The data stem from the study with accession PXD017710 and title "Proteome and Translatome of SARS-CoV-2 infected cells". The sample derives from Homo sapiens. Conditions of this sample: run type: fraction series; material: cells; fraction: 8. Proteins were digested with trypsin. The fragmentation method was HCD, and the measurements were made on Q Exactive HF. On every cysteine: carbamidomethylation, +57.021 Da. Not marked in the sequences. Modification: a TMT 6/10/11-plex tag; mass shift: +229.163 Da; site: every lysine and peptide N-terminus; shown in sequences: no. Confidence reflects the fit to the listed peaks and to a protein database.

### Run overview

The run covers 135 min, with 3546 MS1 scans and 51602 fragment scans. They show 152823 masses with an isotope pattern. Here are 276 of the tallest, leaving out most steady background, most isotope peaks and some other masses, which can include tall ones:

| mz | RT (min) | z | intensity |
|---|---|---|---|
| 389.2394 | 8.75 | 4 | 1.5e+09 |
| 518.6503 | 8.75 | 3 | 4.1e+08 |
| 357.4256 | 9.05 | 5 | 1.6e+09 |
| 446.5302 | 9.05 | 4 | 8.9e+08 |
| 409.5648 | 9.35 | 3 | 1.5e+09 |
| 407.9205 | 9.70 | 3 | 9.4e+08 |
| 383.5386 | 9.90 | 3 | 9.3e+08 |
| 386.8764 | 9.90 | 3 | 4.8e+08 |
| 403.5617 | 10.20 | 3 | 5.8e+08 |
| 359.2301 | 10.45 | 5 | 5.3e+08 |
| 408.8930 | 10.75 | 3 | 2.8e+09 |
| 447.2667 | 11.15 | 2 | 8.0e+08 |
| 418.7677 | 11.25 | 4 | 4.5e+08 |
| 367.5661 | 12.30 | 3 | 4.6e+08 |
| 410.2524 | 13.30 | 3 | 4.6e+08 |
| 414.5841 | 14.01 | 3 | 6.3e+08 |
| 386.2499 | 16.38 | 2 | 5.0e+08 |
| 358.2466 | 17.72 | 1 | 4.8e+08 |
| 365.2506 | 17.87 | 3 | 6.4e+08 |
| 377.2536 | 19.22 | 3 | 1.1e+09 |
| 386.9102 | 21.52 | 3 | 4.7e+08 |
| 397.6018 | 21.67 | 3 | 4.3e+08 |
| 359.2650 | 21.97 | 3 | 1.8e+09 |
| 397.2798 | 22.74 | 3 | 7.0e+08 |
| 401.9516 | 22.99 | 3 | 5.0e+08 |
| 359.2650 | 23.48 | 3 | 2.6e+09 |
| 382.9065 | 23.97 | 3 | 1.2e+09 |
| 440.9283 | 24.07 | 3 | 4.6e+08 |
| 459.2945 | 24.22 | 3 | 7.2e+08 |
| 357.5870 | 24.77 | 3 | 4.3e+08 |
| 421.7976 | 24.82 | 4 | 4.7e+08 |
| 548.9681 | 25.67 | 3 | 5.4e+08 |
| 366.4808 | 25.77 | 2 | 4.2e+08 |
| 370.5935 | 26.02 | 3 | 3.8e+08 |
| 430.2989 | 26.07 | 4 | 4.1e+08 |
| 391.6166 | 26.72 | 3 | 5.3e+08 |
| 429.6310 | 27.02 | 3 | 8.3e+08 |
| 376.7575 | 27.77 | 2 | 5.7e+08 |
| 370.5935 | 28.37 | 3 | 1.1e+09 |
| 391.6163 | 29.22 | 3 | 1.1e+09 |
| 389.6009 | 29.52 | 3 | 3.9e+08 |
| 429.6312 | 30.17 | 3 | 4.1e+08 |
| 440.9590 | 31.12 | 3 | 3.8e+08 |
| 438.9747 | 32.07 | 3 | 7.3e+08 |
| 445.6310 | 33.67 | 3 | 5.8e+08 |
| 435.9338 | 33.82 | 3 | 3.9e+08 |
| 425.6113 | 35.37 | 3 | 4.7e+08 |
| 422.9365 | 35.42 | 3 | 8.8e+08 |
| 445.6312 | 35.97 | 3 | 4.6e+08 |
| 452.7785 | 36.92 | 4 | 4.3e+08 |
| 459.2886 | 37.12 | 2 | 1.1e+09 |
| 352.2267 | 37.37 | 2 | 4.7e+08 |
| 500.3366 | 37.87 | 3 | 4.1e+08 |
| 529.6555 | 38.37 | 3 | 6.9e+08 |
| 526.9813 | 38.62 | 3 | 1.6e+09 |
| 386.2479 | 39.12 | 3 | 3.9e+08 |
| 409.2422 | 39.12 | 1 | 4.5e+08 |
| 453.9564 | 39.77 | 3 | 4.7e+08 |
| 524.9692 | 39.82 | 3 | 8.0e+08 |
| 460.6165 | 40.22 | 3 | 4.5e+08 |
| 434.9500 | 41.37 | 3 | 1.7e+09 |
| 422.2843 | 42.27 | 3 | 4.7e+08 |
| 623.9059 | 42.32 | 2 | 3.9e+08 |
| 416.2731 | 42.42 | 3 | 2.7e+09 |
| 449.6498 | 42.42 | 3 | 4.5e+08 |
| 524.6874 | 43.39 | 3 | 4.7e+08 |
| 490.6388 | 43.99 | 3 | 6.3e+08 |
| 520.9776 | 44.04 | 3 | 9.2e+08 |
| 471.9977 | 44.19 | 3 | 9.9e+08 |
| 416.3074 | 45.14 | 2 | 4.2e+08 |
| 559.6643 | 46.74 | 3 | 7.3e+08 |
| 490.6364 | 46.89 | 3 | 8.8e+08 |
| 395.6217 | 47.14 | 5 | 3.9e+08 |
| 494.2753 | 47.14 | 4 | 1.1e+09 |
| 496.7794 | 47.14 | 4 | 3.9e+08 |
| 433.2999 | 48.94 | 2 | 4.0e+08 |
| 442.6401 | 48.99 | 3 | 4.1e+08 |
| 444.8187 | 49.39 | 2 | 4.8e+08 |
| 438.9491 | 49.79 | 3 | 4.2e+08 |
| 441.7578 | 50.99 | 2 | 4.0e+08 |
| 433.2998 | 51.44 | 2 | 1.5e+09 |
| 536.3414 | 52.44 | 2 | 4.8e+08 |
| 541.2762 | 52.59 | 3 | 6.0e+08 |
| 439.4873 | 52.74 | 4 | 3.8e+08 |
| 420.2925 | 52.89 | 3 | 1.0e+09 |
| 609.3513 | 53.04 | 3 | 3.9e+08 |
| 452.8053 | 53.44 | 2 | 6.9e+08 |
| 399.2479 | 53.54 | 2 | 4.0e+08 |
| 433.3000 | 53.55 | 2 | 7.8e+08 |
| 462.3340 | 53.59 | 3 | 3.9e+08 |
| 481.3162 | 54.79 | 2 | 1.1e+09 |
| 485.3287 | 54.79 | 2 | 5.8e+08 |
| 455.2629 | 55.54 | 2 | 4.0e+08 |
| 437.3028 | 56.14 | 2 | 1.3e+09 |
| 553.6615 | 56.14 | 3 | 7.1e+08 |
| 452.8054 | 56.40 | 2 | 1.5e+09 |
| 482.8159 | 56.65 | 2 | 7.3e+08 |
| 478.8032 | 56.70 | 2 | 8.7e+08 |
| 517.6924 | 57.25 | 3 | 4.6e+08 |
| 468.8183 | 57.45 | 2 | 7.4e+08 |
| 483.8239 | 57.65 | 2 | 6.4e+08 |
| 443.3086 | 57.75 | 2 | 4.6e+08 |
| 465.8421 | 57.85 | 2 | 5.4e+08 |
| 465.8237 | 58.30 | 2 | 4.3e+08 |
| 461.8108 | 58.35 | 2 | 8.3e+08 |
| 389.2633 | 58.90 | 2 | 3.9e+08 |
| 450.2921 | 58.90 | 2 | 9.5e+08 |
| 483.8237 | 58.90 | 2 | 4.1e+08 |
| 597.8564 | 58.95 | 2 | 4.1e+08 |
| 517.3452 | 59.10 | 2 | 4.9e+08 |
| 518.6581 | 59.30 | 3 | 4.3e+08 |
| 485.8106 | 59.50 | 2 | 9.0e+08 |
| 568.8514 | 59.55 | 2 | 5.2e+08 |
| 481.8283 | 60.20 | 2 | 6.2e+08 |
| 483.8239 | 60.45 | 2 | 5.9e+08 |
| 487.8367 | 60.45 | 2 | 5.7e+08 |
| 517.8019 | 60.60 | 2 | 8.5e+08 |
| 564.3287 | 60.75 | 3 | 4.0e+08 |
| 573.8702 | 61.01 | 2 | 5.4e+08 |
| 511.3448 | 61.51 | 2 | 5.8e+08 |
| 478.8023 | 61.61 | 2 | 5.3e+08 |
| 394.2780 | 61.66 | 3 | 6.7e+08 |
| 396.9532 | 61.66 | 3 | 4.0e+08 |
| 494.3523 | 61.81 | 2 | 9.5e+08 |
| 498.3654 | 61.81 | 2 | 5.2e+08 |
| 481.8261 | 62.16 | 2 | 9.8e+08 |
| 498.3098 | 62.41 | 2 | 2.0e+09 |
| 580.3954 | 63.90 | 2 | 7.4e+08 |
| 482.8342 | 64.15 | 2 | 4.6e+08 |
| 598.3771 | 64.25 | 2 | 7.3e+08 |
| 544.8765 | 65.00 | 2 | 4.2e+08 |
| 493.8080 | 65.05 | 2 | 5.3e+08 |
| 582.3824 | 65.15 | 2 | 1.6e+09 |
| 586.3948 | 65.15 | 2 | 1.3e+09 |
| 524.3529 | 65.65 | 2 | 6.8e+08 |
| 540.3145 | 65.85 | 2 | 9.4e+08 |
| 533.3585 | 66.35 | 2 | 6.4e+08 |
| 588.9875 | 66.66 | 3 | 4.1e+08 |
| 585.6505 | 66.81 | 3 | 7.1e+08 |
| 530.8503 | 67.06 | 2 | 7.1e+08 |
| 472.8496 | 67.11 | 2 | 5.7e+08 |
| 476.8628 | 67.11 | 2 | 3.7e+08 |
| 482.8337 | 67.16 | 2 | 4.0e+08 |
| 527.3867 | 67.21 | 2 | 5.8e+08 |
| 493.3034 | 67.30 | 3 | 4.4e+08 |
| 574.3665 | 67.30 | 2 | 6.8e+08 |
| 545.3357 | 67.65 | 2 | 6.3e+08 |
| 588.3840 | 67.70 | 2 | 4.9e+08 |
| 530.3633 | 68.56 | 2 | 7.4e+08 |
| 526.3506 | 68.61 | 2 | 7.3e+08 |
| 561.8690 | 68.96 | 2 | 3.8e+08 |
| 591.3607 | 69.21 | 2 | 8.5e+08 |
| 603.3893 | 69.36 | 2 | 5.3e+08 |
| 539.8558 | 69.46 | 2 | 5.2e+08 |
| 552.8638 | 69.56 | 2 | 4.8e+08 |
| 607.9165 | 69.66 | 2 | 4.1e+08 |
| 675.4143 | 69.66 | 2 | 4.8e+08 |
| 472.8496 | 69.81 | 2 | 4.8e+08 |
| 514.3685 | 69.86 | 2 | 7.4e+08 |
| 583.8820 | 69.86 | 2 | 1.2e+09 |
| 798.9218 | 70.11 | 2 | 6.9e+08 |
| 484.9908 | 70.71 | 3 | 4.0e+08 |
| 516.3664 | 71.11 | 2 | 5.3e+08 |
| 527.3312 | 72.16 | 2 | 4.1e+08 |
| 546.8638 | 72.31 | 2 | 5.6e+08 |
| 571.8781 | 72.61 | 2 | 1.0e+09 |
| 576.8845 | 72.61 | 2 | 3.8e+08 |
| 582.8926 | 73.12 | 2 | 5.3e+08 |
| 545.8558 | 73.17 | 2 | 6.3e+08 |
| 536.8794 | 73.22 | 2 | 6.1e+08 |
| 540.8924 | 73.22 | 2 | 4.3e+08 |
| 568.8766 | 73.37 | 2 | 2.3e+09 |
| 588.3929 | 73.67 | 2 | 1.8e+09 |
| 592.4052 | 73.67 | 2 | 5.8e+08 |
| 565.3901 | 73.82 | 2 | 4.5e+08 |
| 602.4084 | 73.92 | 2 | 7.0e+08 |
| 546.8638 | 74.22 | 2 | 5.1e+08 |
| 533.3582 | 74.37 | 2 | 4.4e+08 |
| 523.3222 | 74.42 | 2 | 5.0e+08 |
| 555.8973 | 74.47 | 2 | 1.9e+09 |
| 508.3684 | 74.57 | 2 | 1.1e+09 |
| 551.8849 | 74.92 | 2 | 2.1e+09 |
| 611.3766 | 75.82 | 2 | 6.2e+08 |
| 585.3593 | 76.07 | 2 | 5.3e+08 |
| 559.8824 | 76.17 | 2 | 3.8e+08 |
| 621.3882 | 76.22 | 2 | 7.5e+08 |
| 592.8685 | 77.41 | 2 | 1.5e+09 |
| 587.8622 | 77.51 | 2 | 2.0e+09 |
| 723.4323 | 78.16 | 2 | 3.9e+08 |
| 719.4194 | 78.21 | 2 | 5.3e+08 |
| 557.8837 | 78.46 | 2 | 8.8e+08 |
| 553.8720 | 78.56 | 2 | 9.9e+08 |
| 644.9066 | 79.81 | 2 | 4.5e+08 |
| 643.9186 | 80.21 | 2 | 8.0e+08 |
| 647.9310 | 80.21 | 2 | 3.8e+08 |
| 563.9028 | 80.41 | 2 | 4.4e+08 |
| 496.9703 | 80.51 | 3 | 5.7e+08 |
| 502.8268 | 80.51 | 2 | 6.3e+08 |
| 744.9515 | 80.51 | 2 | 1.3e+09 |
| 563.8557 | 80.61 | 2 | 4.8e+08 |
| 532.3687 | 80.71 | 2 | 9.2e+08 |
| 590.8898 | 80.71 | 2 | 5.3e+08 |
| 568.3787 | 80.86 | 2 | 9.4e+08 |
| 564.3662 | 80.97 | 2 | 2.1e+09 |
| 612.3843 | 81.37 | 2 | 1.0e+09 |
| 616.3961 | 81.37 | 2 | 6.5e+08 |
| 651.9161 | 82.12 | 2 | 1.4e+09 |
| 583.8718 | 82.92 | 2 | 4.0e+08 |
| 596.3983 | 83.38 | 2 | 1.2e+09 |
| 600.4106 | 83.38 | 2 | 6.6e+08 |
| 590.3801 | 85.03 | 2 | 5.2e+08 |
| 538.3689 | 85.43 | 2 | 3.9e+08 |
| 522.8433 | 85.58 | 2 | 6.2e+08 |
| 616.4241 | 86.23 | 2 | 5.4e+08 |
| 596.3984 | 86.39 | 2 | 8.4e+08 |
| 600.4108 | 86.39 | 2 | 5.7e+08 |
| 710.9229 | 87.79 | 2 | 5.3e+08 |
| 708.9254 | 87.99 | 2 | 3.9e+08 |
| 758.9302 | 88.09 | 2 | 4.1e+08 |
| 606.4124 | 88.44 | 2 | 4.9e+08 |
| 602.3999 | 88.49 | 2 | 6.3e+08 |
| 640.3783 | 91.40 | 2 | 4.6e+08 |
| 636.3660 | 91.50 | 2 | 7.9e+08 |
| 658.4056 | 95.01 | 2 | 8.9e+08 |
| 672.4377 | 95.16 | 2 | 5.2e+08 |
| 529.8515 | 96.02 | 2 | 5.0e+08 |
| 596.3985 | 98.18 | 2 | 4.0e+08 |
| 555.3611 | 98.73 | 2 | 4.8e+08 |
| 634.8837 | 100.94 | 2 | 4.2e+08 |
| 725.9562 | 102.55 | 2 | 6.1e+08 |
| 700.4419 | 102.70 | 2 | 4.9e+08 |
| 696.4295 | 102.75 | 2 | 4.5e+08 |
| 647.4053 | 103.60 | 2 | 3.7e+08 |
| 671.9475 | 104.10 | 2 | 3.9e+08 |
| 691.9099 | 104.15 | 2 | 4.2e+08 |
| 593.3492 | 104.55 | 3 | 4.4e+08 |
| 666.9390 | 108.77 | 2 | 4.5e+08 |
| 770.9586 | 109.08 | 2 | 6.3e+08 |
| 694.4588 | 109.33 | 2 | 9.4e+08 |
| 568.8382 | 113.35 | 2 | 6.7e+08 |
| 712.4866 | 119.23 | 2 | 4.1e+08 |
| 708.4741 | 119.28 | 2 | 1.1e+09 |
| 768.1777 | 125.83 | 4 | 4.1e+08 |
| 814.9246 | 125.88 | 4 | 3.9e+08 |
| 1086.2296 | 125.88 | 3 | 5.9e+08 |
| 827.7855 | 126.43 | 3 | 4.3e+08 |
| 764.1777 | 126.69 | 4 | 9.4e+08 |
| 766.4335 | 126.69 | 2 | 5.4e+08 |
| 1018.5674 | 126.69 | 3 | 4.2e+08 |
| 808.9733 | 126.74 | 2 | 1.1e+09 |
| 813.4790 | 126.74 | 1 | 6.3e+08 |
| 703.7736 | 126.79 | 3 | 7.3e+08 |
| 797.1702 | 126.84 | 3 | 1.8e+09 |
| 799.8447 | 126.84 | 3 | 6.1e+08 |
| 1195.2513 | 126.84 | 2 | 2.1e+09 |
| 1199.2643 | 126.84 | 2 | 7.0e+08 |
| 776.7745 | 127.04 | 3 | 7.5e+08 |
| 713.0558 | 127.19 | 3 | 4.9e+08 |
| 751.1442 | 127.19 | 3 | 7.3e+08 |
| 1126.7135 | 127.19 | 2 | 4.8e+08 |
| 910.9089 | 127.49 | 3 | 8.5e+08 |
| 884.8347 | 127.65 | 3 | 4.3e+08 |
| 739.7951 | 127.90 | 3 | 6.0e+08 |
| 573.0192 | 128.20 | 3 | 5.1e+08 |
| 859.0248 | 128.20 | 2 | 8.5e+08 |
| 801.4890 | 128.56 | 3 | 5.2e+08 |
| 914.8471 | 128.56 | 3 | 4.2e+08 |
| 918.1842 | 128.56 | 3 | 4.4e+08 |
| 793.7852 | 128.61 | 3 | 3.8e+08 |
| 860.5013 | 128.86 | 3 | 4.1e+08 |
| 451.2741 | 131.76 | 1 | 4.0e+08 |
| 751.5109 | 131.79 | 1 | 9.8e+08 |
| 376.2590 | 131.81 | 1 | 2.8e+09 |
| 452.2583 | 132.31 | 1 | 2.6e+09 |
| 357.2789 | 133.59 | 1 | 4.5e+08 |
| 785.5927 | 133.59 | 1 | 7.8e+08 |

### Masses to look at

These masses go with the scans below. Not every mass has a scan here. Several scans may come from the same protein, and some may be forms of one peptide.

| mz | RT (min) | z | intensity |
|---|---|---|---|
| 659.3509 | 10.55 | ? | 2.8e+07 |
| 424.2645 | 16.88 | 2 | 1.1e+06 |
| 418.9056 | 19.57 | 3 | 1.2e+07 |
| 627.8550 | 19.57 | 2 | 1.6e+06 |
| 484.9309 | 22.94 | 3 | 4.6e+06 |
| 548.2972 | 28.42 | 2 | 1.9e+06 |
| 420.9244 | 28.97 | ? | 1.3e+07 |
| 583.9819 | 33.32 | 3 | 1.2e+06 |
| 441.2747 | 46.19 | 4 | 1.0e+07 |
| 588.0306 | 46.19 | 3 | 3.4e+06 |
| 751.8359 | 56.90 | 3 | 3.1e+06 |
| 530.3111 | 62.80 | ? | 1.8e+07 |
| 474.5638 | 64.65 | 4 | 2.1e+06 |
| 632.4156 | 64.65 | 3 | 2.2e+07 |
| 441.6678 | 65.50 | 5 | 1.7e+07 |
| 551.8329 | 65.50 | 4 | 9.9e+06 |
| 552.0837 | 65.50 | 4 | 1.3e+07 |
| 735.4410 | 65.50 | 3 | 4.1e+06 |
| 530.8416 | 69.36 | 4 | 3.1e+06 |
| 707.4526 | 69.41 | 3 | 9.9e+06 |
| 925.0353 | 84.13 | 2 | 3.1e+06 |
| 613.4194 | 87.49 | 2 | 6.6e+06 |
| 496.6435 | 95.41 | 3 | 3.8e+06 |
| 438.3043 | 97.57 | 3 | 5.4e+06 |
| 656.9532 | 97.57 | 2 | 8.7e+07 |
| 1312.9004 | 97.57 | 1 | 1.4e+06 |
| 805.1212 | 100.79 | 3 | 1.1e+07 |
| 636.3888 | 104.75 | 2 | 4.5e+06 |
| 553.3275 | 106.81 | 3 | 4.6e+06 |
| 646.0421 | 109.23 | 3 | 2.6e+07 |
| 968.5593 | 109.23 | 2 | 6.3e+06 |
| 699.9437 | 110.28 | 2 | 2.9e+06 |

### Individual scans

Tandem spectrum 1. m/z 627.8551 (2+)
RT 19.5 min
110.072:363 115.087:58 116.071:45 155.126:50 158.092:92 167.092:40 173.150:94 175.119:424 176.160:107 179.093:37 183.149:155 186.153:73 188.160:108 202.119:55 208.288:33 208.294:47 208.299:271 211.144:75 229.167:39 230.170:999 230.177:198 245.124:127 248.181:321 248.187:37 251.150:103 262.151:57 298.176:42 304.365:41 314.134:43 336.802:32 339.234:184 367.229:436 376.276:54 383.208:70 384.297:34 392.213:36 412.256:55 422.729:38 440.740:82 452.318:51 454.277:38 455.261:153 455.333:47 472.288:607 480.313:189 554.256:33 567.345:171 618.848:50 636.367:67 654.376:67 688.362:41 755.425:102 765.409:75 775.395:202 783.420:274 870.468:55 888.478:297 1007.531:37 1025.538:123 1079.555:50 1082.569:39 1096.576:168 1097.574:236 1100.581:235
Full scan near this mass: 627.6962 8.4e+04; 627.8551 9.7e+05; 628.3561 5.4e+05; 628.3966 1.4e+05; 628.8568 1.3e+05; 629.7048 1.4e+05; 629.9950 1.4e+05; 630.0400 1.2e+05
Best candidate: HLSSEPLSR [0.99]
Source protein: NADH-ubiquinone oxidoreductase chain 4 (MT-ND4, P03905)
Peak labels:
110.072  imm(H)
158.092  y1-NH3
175.119  y1
183.149  internal-PL-CO
211.144  internal-PL
230.170  tag ion
245.124  y2-NH3
262.151  y2
298.176  internal-PLS
314.134  internal-SEP
339.234  a1
367.229  b1
383.208  b5-H2O++
392.213  b5++
440.740  b6++
452.318  a2
454.277  y4-H2O
455.261  y4-NH3
472.288  y4
480.313  b2
567.345  b3
618.848  precursor-H2O++
636.367  b4-H2O
654.376  b4
688.362  y6
755.425  a5
765.409  b5-H2O
775.395  y7
783.420  b5
870.468  y8-H2O
888.478  y8

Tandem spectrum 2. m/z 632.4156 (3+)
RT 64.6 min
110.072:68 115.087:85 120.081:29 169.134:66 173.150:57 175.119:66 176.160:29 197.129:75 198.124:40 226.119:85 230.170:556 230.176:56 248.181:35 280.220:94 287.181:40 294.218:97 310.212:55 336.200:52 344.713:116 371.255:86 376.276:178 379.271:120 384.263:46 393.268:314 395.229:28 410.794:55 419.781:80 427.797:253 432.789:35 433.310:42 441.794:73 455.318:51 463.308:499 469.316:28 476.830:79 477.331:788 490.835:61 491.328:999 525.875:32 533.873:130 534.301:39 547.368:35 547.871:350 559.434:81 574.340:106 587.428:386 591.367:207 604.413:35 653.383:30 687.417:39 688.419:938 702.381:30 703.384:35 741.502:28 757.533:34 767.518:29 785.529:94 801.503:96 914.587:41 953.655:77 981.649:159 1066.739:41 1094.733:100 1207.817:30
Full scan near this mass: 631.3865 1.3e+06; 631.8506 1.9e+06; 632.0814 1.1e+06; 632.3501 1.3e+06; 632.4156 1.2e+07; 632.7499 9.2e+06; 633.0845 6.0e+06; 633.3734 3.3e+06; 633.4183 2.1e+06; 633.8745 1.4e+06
Best candidate: KPTPVLLPQSK [0.99]
Source protein: Translocation protein SEC63 homolog (SEC63, Q9UGP8)
Peak labels:
169.134  internal-PV-CO
197.129  internal-PV
198.124  internal-PQ-CO
226.119  internal-PQ
230.170  tag ion
287.181  y3-H2O++
294.218  b1++
310.212  internal-PVL
336.200  y4-NH3++
344.713  y4++
376.276  y1
384.263  b3-H2O++
393.268  b3++
395.229  internal-PTPV
432.789  b4-H2O++
441.794  b4++
463.308  y2
491.328  b5++
547.871  b6++
559.434  a1
574.340  y3-NH3
587.428  b1
591.367  y3
604.413  b7++
688.419  y4
757.533  a3
767.518  b3-H2O
785.529  b3
801.503  y5
914.587  y6
953.655  a5
981.649  b5
1066.739  a6
1094.733  b6
1207.817  b7

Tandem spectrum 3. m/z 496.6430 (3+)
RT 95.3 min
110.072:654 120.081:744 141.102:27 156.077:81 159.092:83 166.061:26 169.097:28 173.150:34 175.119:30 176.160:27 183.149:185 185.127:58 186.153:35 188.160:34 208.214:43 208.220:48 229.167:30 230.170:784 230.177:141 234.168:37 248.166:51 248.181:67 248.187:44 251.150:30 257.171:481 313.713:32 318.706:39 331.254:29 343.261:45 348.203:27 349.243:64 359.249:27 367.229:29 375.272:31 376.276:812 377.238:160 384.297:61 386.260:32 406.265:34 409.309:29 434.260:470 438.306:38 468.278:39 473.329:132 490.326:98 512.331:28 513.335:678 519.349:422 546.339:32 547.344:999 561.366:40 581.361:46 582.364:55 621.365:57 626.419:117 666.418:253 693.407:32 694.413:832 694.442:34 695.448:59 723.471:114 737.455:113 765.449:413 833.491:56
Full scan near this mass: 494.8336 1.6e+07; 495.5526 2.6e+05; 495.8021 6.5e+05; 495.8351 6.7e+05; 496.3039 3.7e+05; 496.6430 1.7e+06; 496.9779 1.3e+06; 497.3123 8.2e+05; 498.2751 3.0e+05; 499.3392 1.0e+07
Best candidate: FGLFAPIHK [0.99]
Source protein: CAP-Gly domain-containing linker protein 2 (CLIP2, Q9UDT6)
Peak labels:
110.072  imm(H)
120.081  imm(F)
141.102  internal-AP-CO
169.097  internal-AP
230.170  tag ion
251.150  internal-IH
257.171  y2++
313.713  y3++
348.203  internal-PIH
349.243  a1
359.249  y1-NH3
376.276  y1
377.238  b1
406.265  a2
434.260  b2
513.335  y2
519.349  a3
547.344  b3
626.419  y3
666.418  a4
694.413  b4
723.471  y4
737.455  a5
765.449  b5

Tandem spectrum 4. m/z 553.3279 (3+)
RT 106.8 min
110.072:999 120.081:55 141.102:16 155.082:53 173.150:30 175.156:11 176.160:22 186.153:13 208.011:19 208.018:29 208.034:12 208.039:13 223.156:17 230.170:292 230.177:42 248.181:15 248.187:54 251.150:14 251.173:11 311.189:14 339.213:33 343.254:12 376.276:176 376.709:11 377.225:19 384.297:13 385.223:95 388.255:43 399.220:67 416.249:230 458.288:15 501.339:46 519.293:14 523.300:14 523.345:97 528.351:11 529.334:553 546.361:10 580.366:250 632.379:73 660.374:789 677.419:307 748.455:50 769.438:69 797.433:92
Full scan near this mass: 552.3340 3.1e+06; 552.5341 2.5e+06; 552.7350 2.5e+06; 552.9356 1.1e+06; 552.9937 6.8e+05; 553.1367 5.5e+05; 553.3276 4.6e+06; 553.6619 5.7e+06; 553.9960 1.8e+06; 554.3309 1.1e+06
Best candidate: WLMHLAPGFK [0.99]
Source protein: UPF0696 protein C11orf68 (C11orf68, Q9H3H3)
Peak labels:
110.072  imm(H)
120.081  imm(F)
155.082  internal-PG
223.156  internal-HL-CO
230.170  tag ion
251.150  internal-HL
339.213  y4++
376.276  y1
388.255  a1
399.220  b4++
416.249  b1
501.339  a2
523.345  y2
529.334  b2
580.366  y3
632.379  a3
660.374  b3
677.419  y4
748.455  y5
769.438  a4
797.433  b4

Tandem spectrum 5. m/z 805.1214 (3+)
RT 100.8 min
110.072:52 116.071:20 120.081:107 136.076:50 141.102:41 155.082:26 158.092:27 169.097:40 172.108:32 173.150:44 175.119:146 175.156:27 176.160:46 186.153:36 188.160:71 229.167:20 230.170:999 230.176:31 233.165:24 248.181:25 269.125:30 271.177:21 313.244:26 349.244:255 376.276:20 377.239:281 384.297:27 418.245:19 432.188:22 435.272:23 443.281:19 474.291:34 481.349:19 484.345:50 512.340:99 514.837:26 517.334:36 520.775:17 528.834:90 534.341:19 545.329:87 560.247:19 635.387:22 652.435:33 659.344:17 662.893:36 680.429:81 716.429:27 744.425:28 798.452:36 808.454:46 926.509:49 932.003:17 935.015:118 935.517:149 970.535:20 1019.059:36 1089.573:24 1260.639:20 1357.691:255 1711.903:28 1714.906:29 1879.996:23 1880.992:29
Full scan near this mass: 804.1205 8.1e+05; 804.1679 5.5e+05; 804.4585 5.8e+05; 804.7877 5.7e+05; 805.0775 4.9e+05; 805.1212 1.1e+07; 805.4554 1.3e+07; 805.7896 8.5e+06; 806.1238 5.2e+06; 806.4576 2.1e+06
Best candidate: FPAPGKPGNYQYTVFLR [0.99]
Source protein: Translocation protein SEC63 homolog (SEC63, Q9UGP8)
Peak labels:
120.081  imm(F)
136.076  imm(Y)
141.102  internal-PA-CO
155.082  internal-PG
158.092  y1-NH3
169.097  internal-PA
175.119  y1
230.170  tag ion
269.125  internal-PGN
271.177  y2-NH3
349.244  a1
377.239  b1
418.245  y3-NH3
432.188  internal-PGNY
435.272  y3
474.291  b2
512.340  internal-PGK
517.334  a3
528.834  b6++
534.341  y4
545.329  b3
560.247  internal-PGNYQ
635.387  y5
662.893  b9++
680.429  internal-PAPGK
744.425  b10++
798.452  y6
808.454  b11++
926.509  y7
932.003  b13-NH3++
935.015  y14++
935.517  y14++ M+1
970.535  y15++
1019.059  y16++
1089.573  y8
1260.639  y10
1357.691  y11
1879.996  b13
1880.992  b13 M+1

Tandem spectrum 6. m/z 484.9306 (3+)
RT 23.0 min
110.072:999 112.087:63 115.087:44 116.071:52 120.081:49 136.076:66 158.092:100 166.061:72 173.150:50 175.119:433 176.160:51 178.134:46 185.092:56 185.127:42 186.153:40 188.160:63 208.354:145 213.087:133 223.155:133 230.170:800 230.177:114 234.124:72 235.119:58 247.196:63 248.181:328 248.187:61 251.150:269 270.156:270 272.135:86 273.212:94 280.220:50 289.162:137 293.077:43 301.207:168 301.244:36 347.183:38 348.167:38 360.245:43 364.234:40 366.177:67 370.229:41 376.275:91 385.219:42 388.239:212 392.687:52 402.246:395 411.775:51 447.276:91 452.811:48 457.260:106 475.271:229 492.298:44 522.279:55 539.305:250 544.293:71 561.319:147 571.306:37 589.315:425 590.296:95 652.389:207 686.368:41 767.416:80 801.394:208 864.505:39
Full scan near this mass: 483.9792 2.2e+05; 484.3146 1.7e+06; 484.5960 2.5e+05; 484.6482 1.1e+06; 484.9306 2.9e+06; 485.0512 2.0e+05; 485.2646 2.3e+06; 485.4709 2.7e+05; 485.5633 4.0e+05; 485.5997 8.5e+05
Best candidate: ASSNPDLHLNR [0.99]
Source protein: Tetratricopeptide repeat protein 5 (TTC5, Q8N0Z6)
Peak labels:
110.072  imm(H)
112.087  imm(R-NH3)
158.092  y1-NH3
175.119  y1
185.092  internal-PD-CO
213.087  internal-PD
223.155  internal-LH-CO
230.170  tag ion
251.150  internal-LH
270.156  y4++
272.135  y2-NH3
273.212  a1
289.162  y2
301.207  b1
360.245  a2
364.234  internal-LHL
366.177  internal-DLH
370.229  b2-H2O
385.219  y3-NH3
388.239  b2
402.246  y3
447.276  a3
457.260  b3-H2O
475.271  b3
522.279  y4-NH3
539.305  y4
561.319  a4
571.306  b4-H2O
589.315  b4
652.389  y5
686.368  b5
767.416  y6
801.394  b6

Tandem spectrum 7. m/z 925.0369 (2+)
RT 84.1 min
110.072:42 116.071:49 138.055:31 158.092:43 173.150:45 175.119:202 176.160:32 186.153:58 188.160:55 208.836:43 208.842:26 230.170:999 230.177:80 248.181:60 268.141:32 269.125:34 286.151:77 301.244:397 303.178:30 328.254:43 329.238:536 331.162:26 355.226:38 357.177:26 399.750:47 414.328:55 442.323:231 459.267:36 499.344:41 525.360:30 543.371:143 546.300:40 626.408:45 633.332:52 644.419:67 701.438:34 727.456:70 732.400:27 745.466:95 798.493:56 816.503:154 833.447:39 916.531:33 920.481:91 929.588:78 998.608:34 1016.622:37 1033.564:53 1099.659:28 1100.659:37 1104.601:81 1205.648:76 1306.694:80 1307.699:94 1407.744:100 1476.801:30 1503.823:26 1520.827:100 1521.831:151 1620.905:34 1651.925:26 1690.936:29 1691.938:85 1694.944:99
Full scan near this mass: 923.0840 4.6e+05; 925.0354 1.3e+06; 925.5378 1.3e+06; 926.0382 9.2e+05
Best candidate: VLTTTALSTVSSGVQR [0.99]
Source protein: CLIP-associating protein 2 (CLASP2, O75122)
Peak labels:
158.092  y1-NH3
175.119  y1
230.170  tag ion
286.151  y2-NH3
301.244  a1
303.178  y2
329.238  b1
331.162  internal-VSSG
414.328  a2
442.323  b2
459.267  y4
525.360  b3-H2O
543.371  b3
546.300  y5
626.408  b4-H2O
633.332  y6
644.419  b4
727.456  b5-H2O
732.400  y7
745.466  b5
798.493  b6-H2O
816.503  b6
833.447  y8
920.481  y9
929.588  b7
998.608  b8-H2O
1016.622  b8
1033.564  y10
1099.659  b9-H2O
1100.659  b9-H2O M+1
1104.601  y11
1205.648  y12
1306.694  y13
1307.699  y13 M+1
1407.744  y14
1520.827  y15
1521.831  y15 M+1

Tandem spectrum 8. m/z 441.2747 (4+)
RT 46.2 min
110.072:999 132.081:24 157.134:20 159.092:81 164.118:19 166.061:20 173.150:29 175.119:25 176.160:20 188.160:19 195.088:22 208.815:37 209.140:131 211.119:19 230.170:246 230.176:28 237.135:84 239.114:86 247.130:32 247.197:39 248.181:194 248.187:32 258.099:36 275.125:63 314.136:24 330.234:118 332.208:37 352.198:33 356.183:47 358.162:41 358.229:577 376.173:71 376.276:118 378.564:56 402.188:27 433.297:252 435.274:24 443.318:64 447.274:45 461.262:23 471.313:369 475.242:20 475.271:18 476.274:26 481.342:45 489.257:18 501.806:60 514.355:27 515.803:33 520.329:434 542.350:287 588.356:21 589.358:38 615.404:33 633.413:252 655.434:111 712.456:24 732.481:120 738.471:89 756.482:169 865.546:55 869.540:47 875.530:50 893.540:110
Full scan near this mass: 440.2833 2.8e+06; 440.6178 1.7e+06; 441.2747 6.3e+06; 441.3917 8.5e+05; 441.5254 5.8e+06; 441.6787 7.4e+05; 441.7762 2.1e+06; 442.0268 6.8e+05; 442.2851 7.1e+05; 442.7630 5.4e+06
Best candidate: QLAITHHVLSGK [0.99]
Source protein: UPF0696 protein C11orf68 (C11orf68, Q9H3H3)
Peak labels:
110.072  imm(H)
209.140  internal-HV-CO
211.119  internal-TH-CO
230.170  tag ion
237.135  internal-HV
239.114  internal-TH
247.130  internal-HH-CO
275.125  internal-HH
330.234  a1
352.198  internal-ITH
358.162  internal-THH-H2O
358.229  b1
376.173  internal-THH
376.276  y1
433.297  y2
435.274  y6++
443.318  a2
447.274  b6++
471.313  b2
475.242  internal-THHV
489.257  internal-ITHH
514.355  a3
515.803  b7++
520.329  y3
542.350  b3
615.404  y4-H2O
633.413  y4
655.434  b4
732.481  y5
738.471  b5-H2O
756.482  b5
865.546  a6
869.540  y6
875.530  b6-H2O
893.540  b6

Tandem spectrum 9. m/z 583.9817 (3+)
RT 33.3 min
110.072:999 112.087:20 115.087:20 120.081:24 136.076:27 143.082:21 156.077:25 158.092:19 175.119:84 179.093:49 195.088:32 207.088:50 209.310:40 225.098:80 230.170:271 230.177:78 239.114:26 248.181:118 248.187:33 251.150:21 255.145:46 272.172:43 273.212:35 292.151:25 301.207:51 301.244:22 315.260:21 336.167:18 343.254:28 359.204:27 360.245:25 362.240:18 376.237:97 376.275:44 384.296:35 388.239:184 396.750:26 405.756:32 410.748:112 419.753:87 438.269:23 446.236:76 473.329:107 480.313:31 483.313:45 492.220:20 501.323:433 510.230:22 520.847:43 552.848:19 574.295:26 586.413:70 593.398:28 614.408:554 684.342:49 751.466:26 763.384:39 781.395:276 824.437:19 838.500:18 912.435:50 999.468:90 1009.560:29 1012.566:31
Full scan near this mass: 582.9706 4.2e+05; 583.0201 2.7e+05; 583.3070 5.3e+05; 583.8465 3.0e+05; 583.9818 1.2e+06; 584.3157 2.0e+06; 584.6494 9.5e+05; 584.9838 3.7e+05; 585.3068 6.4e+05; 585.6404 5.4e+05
Best candidate: ASLLHSMPTHSSPR [0.99]
Source protein: CLIP-associating protein 2 (CLASP2, O75122)
Peak labels:
110.072  imm(H)
112.087  imm(R-NH3)
158.092  y1-NH3
175.119  y1
207.088  internal-HS-H2O
225.098  internal-HS
230.170  tag ion
239.114  internal-TH
251.150  internal-LH
255.145  y2-NH3
272.172  y2
273.212  a1
292.151  y5++
301.207  b1
336.167  internal-PTH
359.204  y3
360.245  a2
376.237  b5++
388.239  b2
410.748  b6-H2O++
419.753  b6++
446.236  y4
473.329  a3
483.313  b3-H2O
501.323  b3
510.230  internal-PTHSS
586.413  a4
614.408  b4
684.342  y6
751.466  b5
763.384  y7-H2O
781.395  y7
838.500  b6
912.435  y8
999.468  y9

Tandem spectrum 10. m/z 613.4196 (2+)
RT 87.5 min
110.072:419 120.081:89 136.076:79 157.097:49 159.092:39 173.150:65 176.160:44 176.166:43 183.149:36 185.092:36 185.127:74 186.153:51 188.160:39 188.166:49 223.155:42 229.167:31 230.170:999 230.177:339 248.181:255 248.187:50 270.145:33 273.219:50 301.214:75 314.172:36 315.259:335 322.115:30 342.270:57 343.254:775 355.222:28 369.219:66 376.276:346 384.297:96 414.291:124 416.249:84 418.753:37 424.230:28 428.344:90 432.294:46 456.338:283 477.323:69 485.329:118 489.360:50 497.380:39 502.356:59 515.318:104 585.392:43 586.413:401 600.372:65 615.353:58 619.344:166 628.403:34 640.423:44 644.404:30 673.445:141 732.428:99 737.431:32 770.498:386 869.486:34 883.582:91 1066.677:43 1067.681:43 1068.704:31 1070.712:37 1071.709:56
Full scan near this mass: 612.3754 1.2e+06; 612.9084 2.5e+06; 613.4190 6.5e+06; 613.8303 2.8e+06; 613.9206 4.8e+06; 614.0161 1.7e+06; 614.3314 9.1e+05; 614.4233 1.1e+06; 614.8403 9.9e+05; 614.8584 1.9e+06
Best candidate: LLPSPLK [0.99]
Source protein: Integrator complex subunit 9 (INTS9, Q9NV88)
Peak labels:
230.170  tag ion
315.259  a1
343.254  b1
376.276  y1
428.344  a2
456.338  b2
489.360  y2
586.413  y3
640.423  b4
673.445  y4
770.498  y5
883.582  y6

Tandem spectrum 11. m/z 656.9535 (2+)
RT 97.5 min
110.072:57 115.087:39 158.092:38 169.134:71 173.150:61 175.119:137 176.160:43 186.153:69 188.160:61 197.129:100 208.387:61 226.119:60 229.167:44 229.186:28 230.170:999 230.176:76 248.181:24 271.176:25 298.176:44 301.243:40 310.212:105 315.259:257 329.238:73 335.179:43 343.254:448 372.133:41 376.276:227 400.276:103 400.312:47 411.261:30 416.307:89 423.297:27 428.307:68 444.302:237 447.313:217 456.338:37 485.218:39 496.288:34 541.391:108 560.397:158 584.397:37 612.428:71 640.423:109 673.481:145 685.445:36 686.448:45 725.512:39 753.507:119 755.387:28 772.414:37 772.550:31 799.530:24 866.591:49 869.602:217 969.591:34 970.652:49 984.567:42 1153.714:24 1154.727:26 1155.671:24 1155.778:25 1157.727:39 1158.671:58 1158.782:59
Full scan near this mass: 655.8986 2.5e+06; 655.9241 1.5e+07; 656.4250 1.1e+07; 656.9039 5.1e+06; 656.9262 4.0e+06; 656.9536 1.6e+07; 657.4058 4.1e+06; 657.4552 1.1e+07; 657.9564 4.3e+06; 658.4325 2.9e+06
Best candidate: LTPVLLAK [0.99]
Source protein: Dynactin subunit 2 (DCTN2, Q13561)
Peak labels:
169.134  internal-PV-CO
197.129  internal-PV
230.170  tag ion
298.176  internal-TPV
310.212  internal-PVL
315.259  a1
343.254  b1
376.276  y1
411.261  internal-TPVL
416.307  a2
423.297  internal-PVLL
444.302  b2
447.313  y2
560.397  y3
612.428  a4
640.423  b4
673.481  y4
725.512  a5
753.507  b5
772.550  y5
866.591  b6
869.602  y6
970.652  y7

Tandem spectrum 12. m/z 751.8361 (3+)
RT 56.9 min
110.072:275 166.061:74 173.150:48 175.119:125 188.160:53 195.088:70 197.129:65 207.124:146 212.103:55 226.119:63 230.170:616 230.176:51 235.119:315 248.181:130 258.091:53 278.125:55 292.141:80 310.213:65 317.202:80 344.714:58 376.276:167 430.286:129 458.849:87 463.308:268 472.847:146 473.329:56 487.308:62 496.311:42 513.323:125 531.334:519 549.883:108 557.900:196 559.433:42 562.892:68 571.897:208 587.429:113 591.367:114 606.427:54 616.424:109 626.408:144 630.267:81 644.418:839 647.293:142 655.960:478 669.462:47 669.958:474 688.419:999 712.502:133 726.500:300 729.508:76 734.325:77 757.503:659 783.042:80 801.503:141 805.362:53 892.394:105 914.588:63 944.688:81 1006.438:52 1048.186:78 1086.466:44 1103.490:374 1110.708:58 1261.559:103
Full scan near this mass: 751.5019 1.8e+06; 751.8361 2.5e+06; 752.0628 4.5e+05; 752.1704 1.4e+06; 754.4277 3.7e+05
Best candidate: KKPTPVLLPQSK isolated at M+1 [0.99]
Source protein: Translocation protein SEC63 homolog (SEC63, Q9UGP8)
Peak labels:
230.170  tag ion
310.213  internal-PVL
344.714  y4++
376.276  y1
463.308  y2
472.847  b2++
559.433  a1
562.892  b4-H2O++
571.897  b4++
587.429  b1
591.367  y3
669.958  b6++
688.419  y4
726.500  b7++
783.042  b8++
801.503  y5
914.588  y6
944.688  b2
1110.708  y8

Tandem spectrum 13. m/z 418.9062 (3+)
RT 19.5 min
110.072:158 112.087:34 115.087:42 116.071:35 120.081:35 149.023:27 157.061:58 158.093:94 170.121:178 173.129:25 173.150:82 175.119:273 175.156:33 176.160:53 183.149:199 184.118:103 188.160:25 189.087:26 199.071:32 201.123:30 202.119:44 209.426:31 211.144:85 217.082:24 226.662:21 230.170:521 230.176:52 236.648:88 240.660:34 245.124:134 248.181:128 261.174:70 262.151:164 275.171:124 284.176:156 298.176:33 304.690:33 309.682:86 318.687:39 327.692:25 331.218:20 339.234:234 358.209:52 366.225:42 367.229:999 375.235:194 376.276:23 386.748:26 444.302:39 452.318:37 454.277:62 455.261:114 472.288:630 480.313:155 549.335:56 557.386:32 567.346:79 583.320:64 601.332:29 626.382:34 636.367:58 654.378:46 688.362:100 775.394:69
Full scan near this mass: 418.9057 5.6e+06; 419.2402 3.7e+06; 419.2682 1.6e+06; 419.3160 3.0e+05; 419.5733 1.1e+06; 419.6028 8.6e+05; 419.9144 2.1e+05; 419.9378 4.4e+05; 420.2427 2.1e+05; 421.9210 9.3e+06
The same neutral mass as scan 1, in a different charge state and at about the same time. Shared peaks include scan 1's b2, b3, b4, y1, y2, y4, y6 and y7.
Best candidate: HLSSEPLSR [0.99]
Source protein: NADH-ubiquinone oxidoreductase chain 4 (MT-ND4, P03905)
Peak labels:
110.072  imm(H)
112.087  imm(R-NH3)
158.093  y1-NH3
173.129  internal-LS-CO
175.119  y1
183.149  internal-PL-CO
184.118  b1++
189.087  internal-SE-CO
199.071  internal-SE-H2O
201.123  internal-LS
211.144  internal-PL
217.082  internal-SE
230.170  tag ion
236.648  y4++
240.660  b2++
245.124  y2-NH3
262.151  y2
275.171  b3-H2O++
284.176  b3++
298.176  internal-PLS
318.687  b4-H2O++
327.692  b4++
339.234  a1
358.209  y3-NH3
367.229  b1
375.235  y3
452.318  a2
454.277  y4-H2O
455.261  y4-NH3
472.288  y4
480.313  b2
549.335  b3-H2O
567.346  b3
583.320  y5-H2O
601.332  y5
626.382  a4
636.367  b4-H2O
654.378  b4
688.362  y6
775.394  y7

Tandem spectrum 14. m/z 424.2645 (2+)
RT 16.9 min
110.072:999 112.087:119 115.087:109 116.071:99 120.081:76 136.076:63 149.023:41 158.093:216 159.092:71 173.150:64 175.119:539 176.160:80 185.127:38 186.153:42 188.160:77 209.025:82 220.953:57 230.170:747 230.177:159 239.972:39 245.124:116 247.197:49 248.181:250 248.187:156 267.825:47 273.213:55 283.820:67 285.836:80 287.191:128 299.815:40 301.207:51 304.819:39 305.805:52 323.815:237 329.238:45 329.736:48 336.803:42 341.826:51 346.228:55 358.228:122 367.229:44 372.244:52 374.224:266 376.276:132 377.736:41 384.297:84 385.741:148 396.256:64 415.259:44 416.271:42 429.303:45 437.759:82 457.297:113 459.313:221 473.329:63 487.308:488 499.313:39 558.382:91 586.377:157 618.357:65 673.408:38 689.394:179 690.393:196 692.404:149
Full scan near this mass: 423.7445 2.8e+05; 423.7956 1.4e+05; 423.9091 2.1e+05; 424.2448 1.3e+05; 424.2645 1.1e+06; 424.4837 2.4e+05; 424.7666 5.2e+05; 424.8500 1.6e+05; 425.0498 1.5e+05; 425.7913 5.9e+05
Best candidate: no confident match

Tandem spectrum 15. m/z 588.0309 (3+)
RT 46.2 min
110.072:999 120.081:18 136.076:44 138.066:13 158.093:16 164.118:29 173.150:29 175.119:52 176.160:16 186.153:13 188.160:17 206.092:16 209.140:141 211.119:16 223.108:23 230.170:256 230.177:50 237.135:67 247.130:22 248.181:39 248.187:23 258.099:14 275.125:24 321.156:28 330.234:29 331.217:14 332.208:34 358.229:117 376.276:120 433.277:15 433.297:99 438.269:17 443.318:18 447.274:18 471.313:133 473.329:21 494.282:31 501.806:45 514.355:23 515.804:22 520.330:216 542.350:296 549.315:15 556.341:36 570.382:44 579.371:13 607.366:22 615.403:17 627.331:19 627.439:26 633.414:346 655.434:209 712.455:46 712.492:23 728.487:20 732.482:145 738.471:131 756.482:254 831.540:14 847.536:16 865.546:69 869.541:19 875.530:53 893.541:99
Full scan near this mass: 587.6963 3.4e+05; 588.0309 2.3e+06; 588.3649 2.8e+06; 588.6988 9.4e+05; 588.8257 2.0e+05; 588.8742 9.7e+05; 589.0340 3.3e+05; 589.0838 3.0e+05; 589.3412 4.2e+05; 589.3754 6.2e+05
The same neutral mass as scan 8, in a different charge state and at about the same time. Recurring here: that scan's b6++, b7++, y1, y2, y3, y4, y5 and y6.
Best candidate: QLAITHHVLSGK [0.99]
Source protein: UPF0696 protein C11orf68 (C11orf68, Q9H3H3)
Peak labels:
110.072  imm(H)
209.140  internal-HV-CO
230.170  tag ion
237.135  internal-HV
247.130  internal-HH-CO
275.125  internal-HH
330.234  a1
358.229  b1
376.276  y1
433.297  y2
438.269  b6-H2O++
443.318  a2
447.274  b6++
471.313  b2
514.355  a3
515.804  b7++
520.330  y3
542.350  b3
615.403  y4-H2O
627.439  a4
633.414  y4
655.434  b4
728.487  a5
732.482  y5
738.471  b5-H2O
756.482  b5
865.546  a6
869.541  y6
875.530  b6-H2O
893.541  b6

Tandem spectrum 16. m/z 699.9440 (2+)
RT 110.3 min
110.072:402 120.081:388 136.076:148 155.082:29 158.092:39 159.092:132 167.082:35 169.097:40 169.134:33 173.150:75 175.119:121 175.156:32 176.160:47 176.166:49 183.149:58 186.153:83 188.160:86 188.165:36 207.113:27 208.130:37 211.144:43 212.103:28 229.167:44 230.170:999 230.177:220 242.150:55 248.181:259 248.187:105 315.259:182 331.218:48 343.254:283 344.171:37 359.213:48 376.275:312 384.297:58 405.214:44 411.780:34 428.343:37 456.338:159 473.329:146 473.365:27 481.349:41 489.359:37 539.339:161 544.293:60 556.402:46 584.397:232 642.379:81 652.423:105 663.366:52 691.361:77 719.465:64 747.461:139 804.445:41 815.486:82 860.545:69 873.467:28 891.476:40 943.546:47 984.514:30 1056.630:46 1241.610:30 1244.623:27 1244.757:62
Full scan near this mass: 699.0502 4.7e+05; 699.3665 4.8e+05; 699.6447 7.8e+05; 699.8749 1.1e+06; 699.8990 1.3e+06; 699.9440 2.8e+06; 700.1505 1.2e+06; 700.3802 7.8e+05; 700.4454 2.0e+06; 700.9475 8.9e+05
Best candidate: LLQYLYK [0.99]
Source protein: Heat shock 70 kDa protein 13 (HSPA13, P48723)
Peak labels:
136.076  imm(Y)
230.170  tag ion
315.259  a1
343.254  b1
376.275  y1
405.214  internal-LQY
428.343  a2
456.338  b2
539.339  y2
556.402  a3
584.397  b3
652.423  y3
719.465  a4
747.461  b4
815.486  y4
860.545  b5
943.546  y5
1056.630  y6

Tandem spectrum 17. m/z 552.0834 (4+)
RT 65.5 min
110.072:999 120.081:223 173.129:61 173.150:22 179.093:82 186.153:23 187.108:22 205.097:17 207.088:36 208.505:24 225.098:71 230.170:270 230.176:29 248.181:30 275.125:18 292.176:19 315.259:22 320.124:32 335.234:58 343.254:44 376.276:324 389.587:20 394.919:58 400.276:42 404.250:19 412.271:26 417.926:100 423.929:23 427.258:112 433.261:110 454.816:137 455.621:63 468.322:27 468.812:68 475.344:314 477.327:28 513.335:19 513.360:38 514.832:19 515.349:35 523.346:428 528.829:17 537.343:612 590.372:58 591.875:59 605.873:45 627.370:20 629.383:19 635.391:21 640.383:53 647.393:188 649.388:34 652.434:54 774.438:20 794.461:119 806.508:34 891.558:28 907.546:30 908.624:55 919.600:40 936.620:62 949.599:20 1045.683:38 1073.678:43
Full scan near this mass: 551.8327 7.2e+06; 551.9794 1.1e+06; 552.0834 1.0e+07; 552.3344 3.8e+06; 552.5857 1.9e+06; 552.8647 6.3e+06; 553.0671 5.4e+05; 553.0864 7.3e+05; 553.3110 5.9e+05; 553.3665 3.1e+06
Best candidate: LGLRPGIHHSLFGDVK isolated at M+1 [0.99]
Source protein: Melanoma-associated antigen D2 (MAGED2, Q9UNF1)
Peak labels:
110.072  imm(H)
120.081  imm(F)
205.097  internal-FG
207.088  internal-HS-H2O
225.098  internal-HS
230.170  tag ion
275.125  internal-HH
315.259  a1
320.124  internal-FGD
335.234  b4++
343.254  b1
376.276  y1
400.276  b2
404.250  b9+++
412.271  b6++
433.261  b10+++
468.812  b7++
475.344  y2
513.360  b3
528.829  b8-NH3++
537.343  b8++
590.372  y3
605.873  b9++
629.383  y4-H2O
640.383  b10-H2O++
647.393  y4
649.388  b10++
652.434  b4-NH3
794.461  y5
806.508  b6-NH3
907.546  y6
908.624  a7
919.600  b7-NH3
936.620  b7
1045.683  a8
1073.678  b8

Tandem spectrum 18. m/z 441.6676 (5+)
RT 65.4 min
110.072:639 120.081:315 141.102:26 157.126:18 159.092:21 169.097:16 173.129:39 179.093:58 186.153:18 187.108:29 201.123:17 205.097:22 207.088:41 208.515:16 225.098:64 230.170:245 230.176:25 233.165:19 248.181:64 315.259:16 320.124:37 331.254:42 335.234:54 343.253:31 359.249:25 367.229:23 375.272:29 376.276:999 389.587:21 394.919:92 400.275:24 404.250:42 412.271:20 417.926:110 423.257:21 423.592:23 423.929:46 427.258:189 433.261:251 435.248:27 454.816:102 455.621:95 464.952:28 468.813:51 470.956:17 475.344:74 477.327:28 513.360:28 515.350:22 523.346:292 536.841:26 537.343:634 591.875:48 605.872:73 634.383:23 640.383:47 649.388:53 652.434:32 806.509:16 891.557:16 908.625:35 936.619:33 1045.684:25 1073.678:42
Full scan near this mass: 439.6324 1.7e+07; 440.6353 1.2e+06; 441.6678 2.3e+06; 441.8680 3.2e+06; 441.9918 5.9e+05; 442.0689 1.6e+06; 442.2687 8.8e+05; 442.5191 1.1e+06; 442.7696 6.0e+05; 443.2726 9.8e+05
Best candidate: LGLRPGIHHSLFGDVK [0.99]
Source protein: Melanoma-associated antigen D2 (MAGED2, Q9UNF1)
Peak labels:
110.072  imm(H)
120.081  imm(F)
173.129  internal-SL-CO
201.123  internal-SL
205.097  internal-FG
207.088  internal-HS-H2O
225.098  internal-HS
230.170  tag ion
315.259  a1
320.124  internal-FGD
335.234  b4++
343.253  b1
359.249  y1-NH3
376.276  y1
400.275  b2
404.250  b9+++
412.271  b6++
433.261  b10+++
468.813  b7++
470.956  b11+++
475.344  y2
513.360  b3
537.343  b8++
605.872  b9++
640.383  b10-H2O++
649.388  b10++
652.434  b4-NH3
806.509  b6-NH3
908.625  a7
936.619  b7
1045.684  a8
1073.678  b8

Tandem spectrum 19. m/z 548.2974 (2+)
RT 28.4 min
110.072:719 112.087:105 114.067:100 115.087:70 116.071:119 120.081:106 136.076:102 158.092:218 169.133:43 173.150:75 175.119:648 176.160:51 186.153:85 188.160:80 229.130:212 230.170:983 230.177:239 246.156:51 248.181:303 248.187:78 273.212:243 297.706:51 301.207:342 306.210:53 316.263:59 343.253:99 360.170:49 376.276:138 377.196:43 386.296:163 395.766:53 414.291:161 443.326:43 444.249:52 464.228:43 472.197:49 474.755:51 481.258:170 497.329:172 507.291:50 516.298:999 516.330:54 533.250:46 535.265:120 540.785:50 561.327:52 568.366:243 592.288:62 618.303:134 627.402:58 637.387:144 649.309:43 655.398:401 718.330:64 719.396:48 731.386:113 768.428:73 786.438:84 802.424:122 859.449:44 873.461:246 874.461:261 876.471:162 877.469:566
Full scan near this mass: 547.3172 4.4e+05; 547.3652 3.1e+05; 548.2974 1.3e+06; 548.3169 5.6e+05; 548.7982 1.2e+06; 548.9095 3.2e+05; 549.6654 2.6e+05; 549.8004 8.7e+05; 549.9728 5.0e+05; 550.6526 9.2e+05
Best candidate: ALM[+15.9949]ASMAR [0.99]
Source protein: Melanoma-associated antigen D2 (MAGED2, Q9UNF1)
Peak labels:
112.087  imm(R-NH3)
158.092  y1-NH3
175.119  y1
229.130  y2-NH3
230.170  tag ion
246.156  y2
273.212  a1
301.207  b1
360.170  y3-NH3
377.196  y3
386.296  a2
414.291  b2
464.228  y4
497.329  b3-CH4SO
516.298  precursor-CH4SO++
535.265  y5
561.327  b3
568.366  b4-CH4SO
618.303  y6-CH4SO
655.398  b5-CH4SO
719.396  b5
731.386  y7-CH4SO
786.438  b6-CH4SO

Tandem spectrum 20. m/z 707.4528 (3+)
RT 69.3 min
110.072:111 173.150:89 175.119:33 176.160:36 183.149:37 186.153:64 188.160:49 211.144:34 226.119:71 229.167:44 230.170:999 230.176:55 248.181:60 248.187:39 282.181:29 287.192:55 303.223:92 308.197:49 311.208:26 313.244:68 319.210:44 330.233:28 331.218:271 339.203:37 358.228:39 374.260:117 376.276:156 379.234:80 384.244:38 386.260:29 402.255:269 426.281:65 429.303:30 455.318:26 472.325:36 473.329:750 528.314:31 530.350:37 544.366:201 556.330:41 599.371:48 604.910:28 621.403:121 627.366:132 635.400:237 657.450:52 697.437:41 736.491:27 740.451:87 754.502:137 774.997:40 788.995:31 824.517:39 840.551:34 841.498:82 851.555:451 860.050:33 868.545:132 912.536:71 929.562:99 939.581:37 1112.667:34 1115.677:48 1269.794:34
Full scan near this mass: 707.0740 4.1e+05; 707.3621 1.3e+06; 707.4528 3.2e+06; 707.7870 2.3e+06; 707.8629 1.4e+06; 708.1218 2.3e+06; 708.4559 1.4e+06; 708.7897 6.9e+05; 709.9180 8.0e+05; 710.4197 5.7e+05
Best candidate: TAPGALTAKPPLAPK [0.99]
Source protein: TBC1 domain family member 10B (TBC1D10B, Q4KMP7)
Peak labels:
183.149  internal-PL-CO
211.144  internal-PL
226.119  internal-APG
230.170  tag ion
282.181  internal-PLA
303.223  a1
308.197  internal-PPL
331.218  b1
339.203  internal-PGAL
374.260  a2
376.276  y1
379.234  internal-PPLA
384.244  b2-H2O
402.255  b2
426.281  y6++
429.303  internal-AK
455.318  y2-H2O
473.329  y2
530.350  internal-TAK
544.366  y3
556.330  b4
599.371  a5
604.910  y7++
627.366  b5
635.400  b9++
657.450  y4
740.451  b6
754.502  y5
788.995  b12++
824.517  b13++
841.498  b7
851.555  y6
860.050  y13++
912.536  b8
1269.794  b9

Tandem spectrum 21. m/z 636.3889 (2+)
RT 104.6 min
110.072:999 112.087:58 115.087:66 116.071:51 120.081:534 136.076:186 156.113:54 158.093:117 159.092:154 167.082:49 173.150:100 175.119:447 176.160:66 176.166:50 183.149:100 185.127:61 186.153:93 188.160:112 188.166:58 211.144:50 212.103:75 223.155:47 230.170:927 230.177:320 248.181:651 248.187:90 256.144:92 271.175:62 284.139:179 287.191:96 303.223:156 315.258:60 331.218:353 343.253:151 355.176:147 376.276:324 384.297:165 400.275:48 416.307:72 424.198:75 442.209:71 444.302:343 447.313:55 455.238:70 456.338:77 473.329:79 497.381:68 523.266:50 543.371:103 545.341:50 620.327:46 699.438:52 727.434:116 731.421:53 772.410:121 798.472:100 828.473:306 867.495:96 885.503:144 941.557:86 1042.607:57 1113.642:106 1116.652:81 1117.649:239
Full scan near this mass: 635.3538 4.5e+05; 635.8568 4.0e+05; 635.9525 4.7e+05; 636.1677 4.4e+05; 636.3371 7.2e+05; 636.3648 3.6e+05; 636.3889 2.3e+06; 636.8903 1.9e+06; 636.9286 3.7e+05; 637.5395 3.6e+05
Best candidate: TLPWASVLR [0.99]
Source protein: TBC1 domain family member 10B (TBC1D10B, Q4KMP7)
Peak labels:
112.087  imm(R-NH3)
158.093  y1-NH3
159.092  imm(W)
175.119  y1
230.170  tag ion
271.175  y2-NH3
303.223  a1
331.218  b1
355.176  internal-PWA
416.307  a2
442.209  internal-PWAS
444.302  b2
545.341  y5
699.438  a4
727.434  b4
731.421  y6
798.472  b5
828.473  y7
867.495  b6-H2O
885.503  b6
941.557  y8

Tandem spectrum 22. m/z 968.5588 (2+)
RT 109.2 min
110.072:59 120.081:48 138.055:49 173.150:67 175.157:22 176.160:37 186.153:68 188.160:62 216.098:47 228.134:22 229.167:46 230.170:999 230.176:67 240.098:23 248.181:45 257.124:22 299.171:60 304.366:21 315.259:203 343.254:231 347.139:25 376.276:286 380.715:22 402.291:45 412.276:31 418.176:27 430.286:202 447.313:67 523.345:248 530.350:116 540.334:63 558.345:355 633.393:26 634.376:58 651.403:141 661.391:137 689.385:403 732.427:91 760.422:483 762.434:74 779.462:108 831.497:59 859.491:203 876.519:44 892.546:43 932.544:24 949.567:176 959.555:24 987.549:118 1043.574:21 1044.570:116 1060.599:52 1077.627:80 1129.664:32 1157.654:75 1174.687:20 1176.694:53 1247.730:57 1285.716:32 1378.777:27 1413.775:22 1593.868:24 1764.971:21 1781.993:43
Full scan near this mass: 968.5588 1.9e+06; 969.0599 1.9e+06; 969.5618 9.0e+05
Best candidate: LSQMAVQGLQQFK [0.99]
Source protein: Translocation protein SEC63 homolog (SEC63, Q9UGP8)
Peak labels:
120.081  imm(F)
216.098  internal-SQ
228.134  internal-VQ
230.170  tag ion
257.124  internal-QQ
299.171  internal-AVQ
315.259  a1
343.254  b1
347.139  internal-SQM
376.276  y1
402.291  a2
412.276  b2-H2O
418.176  internal-SQMA
430.286  b2
523.345  y2
530.350  a3
540.334  b3-H2O
558.345  b3
633.393  y3-H2O
634.376  y3-NH3
651.403  y3
661.391  a4
689.385  b4
732.427  a5
760.422  b5
762.434  y4-NH3
779.462  y4
831.497  a6
859.491  b6
892.546  y5
932.544  y6-NH3
949.567  y6
959.555  precursor-H2O++
987.549  b7
1044.570  b8
1060.599  y7-NH3
1077.627  y7
1129.664  a9
1157.654  b9
1176.694  y8
1247.730  y9
1285.716  b10
1378.777  y10
1413.775  b11
1593.868  y12

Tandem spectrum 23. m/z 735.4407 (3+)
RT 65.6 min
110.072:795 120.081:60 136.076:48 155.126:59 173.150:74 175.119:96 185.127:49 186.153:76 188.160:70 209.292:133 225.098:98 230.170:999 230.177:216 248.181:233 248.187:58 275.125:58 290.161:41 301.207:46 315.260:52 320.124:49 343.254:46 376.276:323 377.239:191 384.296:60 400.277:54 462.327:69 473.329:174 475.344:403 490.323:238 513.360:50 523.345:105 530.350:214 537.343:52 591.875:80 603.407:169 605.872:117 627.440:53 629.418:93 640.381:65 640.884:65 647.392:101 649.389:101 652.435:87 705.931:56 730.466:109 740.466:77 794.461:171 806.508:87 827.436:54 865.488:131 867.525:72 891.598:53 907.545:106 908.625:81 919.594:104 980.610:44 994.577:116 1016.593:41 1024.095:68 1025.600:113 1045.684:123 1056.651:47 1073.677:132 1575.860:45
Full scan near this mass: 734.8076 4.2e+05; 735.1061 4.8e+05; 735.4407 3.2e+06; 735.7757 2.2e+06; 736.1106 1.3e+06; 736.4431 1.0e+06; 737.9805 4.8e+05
Same neutral mass as scan 18, in a different charge state and at about the same time. The peaks in common include scan 18's b2, b3, b8, b8++, b9++, b10++, y1 and y2.
Best candidate: LGLRPGIHHSLFGDVK [0.99]
Source protein: Melanoma-associated antigen D2 (MAGED2, Q9UNF1)
Peak labels:
110.072  imm(H)
120.081  imm(F)
225.098  internal-HS
230.170  tag ion
275.125  internal-HH
315.260  a1
320.124  internal-FGD
343.254  b1
376.276  y1
400.277  b2
475.344  y2
513.360  b3
537.343  b8++
605.872  b9++
640.381  b10-H2O++
640.884  b10-H2O++ M+1
647.392  y4
649.389  b10++
652.435  b4-NH3
705.931  b11++
794.461  y5
806.508  b6-NH3
865.488  b14++
907.545  y6
919.594  b7-NH3
994.577  y7
1045.684  a8
1056.651  b8-NH3
1073.677  b8

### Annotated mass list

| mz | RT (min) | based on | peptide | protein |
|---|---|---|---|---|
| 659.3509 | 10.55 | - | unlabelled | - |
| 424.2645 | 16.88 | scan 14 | unlabelled | - |
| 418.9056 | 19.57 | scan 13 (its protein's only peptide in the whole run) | HLSSEPLSR | MT-ND4 (rests on one peptide) |
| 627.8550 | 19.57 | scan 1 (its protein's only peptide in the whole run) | HLSSEPLSR | MT-ND4 (rests on one peptide) |
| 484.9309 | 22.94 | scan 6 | ASSNPDLHLNR | TTC5 |
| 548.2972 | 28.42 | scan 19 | ALM[+15.9949]ASMAR | MAGED2 |
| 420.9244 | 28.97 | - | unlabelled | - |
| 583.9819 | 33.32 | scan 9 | ASLLHSMPTHSSPR | CLASP2 |
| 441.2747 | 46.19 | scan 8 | QLAITHHVLSGK | C11orf68 |
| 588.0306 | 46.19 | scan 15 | QLAITHHVLSGK | C11orf68 |
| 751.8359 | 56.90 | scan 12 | KKPTPVLLPQSK isolated at M+1 | SEC63 |
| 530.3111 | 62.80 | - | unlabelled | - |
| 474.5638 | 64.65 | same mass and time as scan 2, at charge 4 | KPTPVLLPQSK | SEC63 |
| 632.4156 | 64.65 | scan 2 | KPTPVLLPQSK | SEC63 |
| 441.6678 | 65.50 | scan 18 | LGLRPGIHHSLFGDVK | MAGED2 |
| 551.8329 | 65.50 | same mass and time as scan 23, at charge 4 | LGLRPGIHHSLFGDVK | MAGED2 |
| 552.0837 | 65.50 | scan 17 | LGLRPGIHHSLFGDVK isolated at M+1 | MAGED2 |
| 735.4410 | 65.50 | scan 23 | LGLRPGIHHSLFGDVK | MAGED2 |
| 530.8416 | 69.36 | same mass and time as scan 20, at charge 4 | TAPGALTAKPPLAPK | TBC1D10B |
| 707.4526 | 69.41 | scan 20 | TAPGALTAKPPLAPK | TBC1D10B |
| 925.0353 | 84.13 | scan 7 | VLTTTALSTVSSGVQR | CLASP2 |
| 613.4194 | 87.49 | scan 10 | LLPSPLK | INTS9 |
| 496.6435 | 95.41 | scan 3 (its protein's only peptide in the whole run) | FGLFAPIHK | CLIP2 (rests on one peptide) |
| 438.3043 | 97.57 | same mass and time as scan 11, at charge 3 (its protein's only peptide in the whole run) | LTPVLLAK | DCTN2 (rests on one peptide) |
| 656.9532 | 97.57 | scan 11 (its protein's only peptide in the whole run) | LTPVLLAK | DCTN2 (rests on one peptide) |
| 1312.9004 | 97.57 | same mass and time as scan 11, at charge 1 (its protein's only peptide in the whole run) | LTPVLLAK | DCTN2 (rests on one peptide) |
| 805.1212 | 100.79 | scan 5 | FPAPGKPGNYQYTVFLR | SEC63 |
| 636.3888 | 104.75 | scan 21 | TLPWASVLR | TBC1D10B |
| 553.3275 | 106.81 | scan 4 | WLMHLAPGFK | C11orf68 |
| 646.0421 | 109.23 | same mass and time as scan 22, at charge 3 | LSQMAVQGLQQFK | SEC63 |
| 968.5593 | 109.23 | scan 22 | LSQMAVQGLQQFK | SEC63 |
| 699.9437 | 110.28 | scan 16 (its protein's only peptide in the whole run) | LLQYLYK | HSPA13 (rests on one peptide) |

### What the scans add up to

- Scans 2, 5, 12 and 22: 4 peptides of Translocation protein SEC63 homolog (SEC63, Q9UGP8). These scans cover residues 369-381, 534-545 and 683-699 of its 760 residues.
- Scans 4, 8 and 15: 2 peptides of UPF0696 protein C11orf68 (C11orf68, Q9H3H3). These scans cover residues 158-179 of its 292 residues.
- Scans 7 and 9: 2 peptides of CLIP-associating protein 2 (CLASP2, O75122). These scans cover residues 467-482 and 1002-1015 of its 1294 residues.
- Scans 17, 18, 19 and 23: 2 peptides of Melanoma-associated antigen D2 (MAGED2, Q9UNF1). These scans cover residues 208-215 and 398-413 of its 606 residues.
- Scans 20 and 21: 2 peptides of TBC1 domain family member 10B (TBC1D10B, Q4KMP7). These scans cover residues 160-174 and 531-539 of its 808 residues.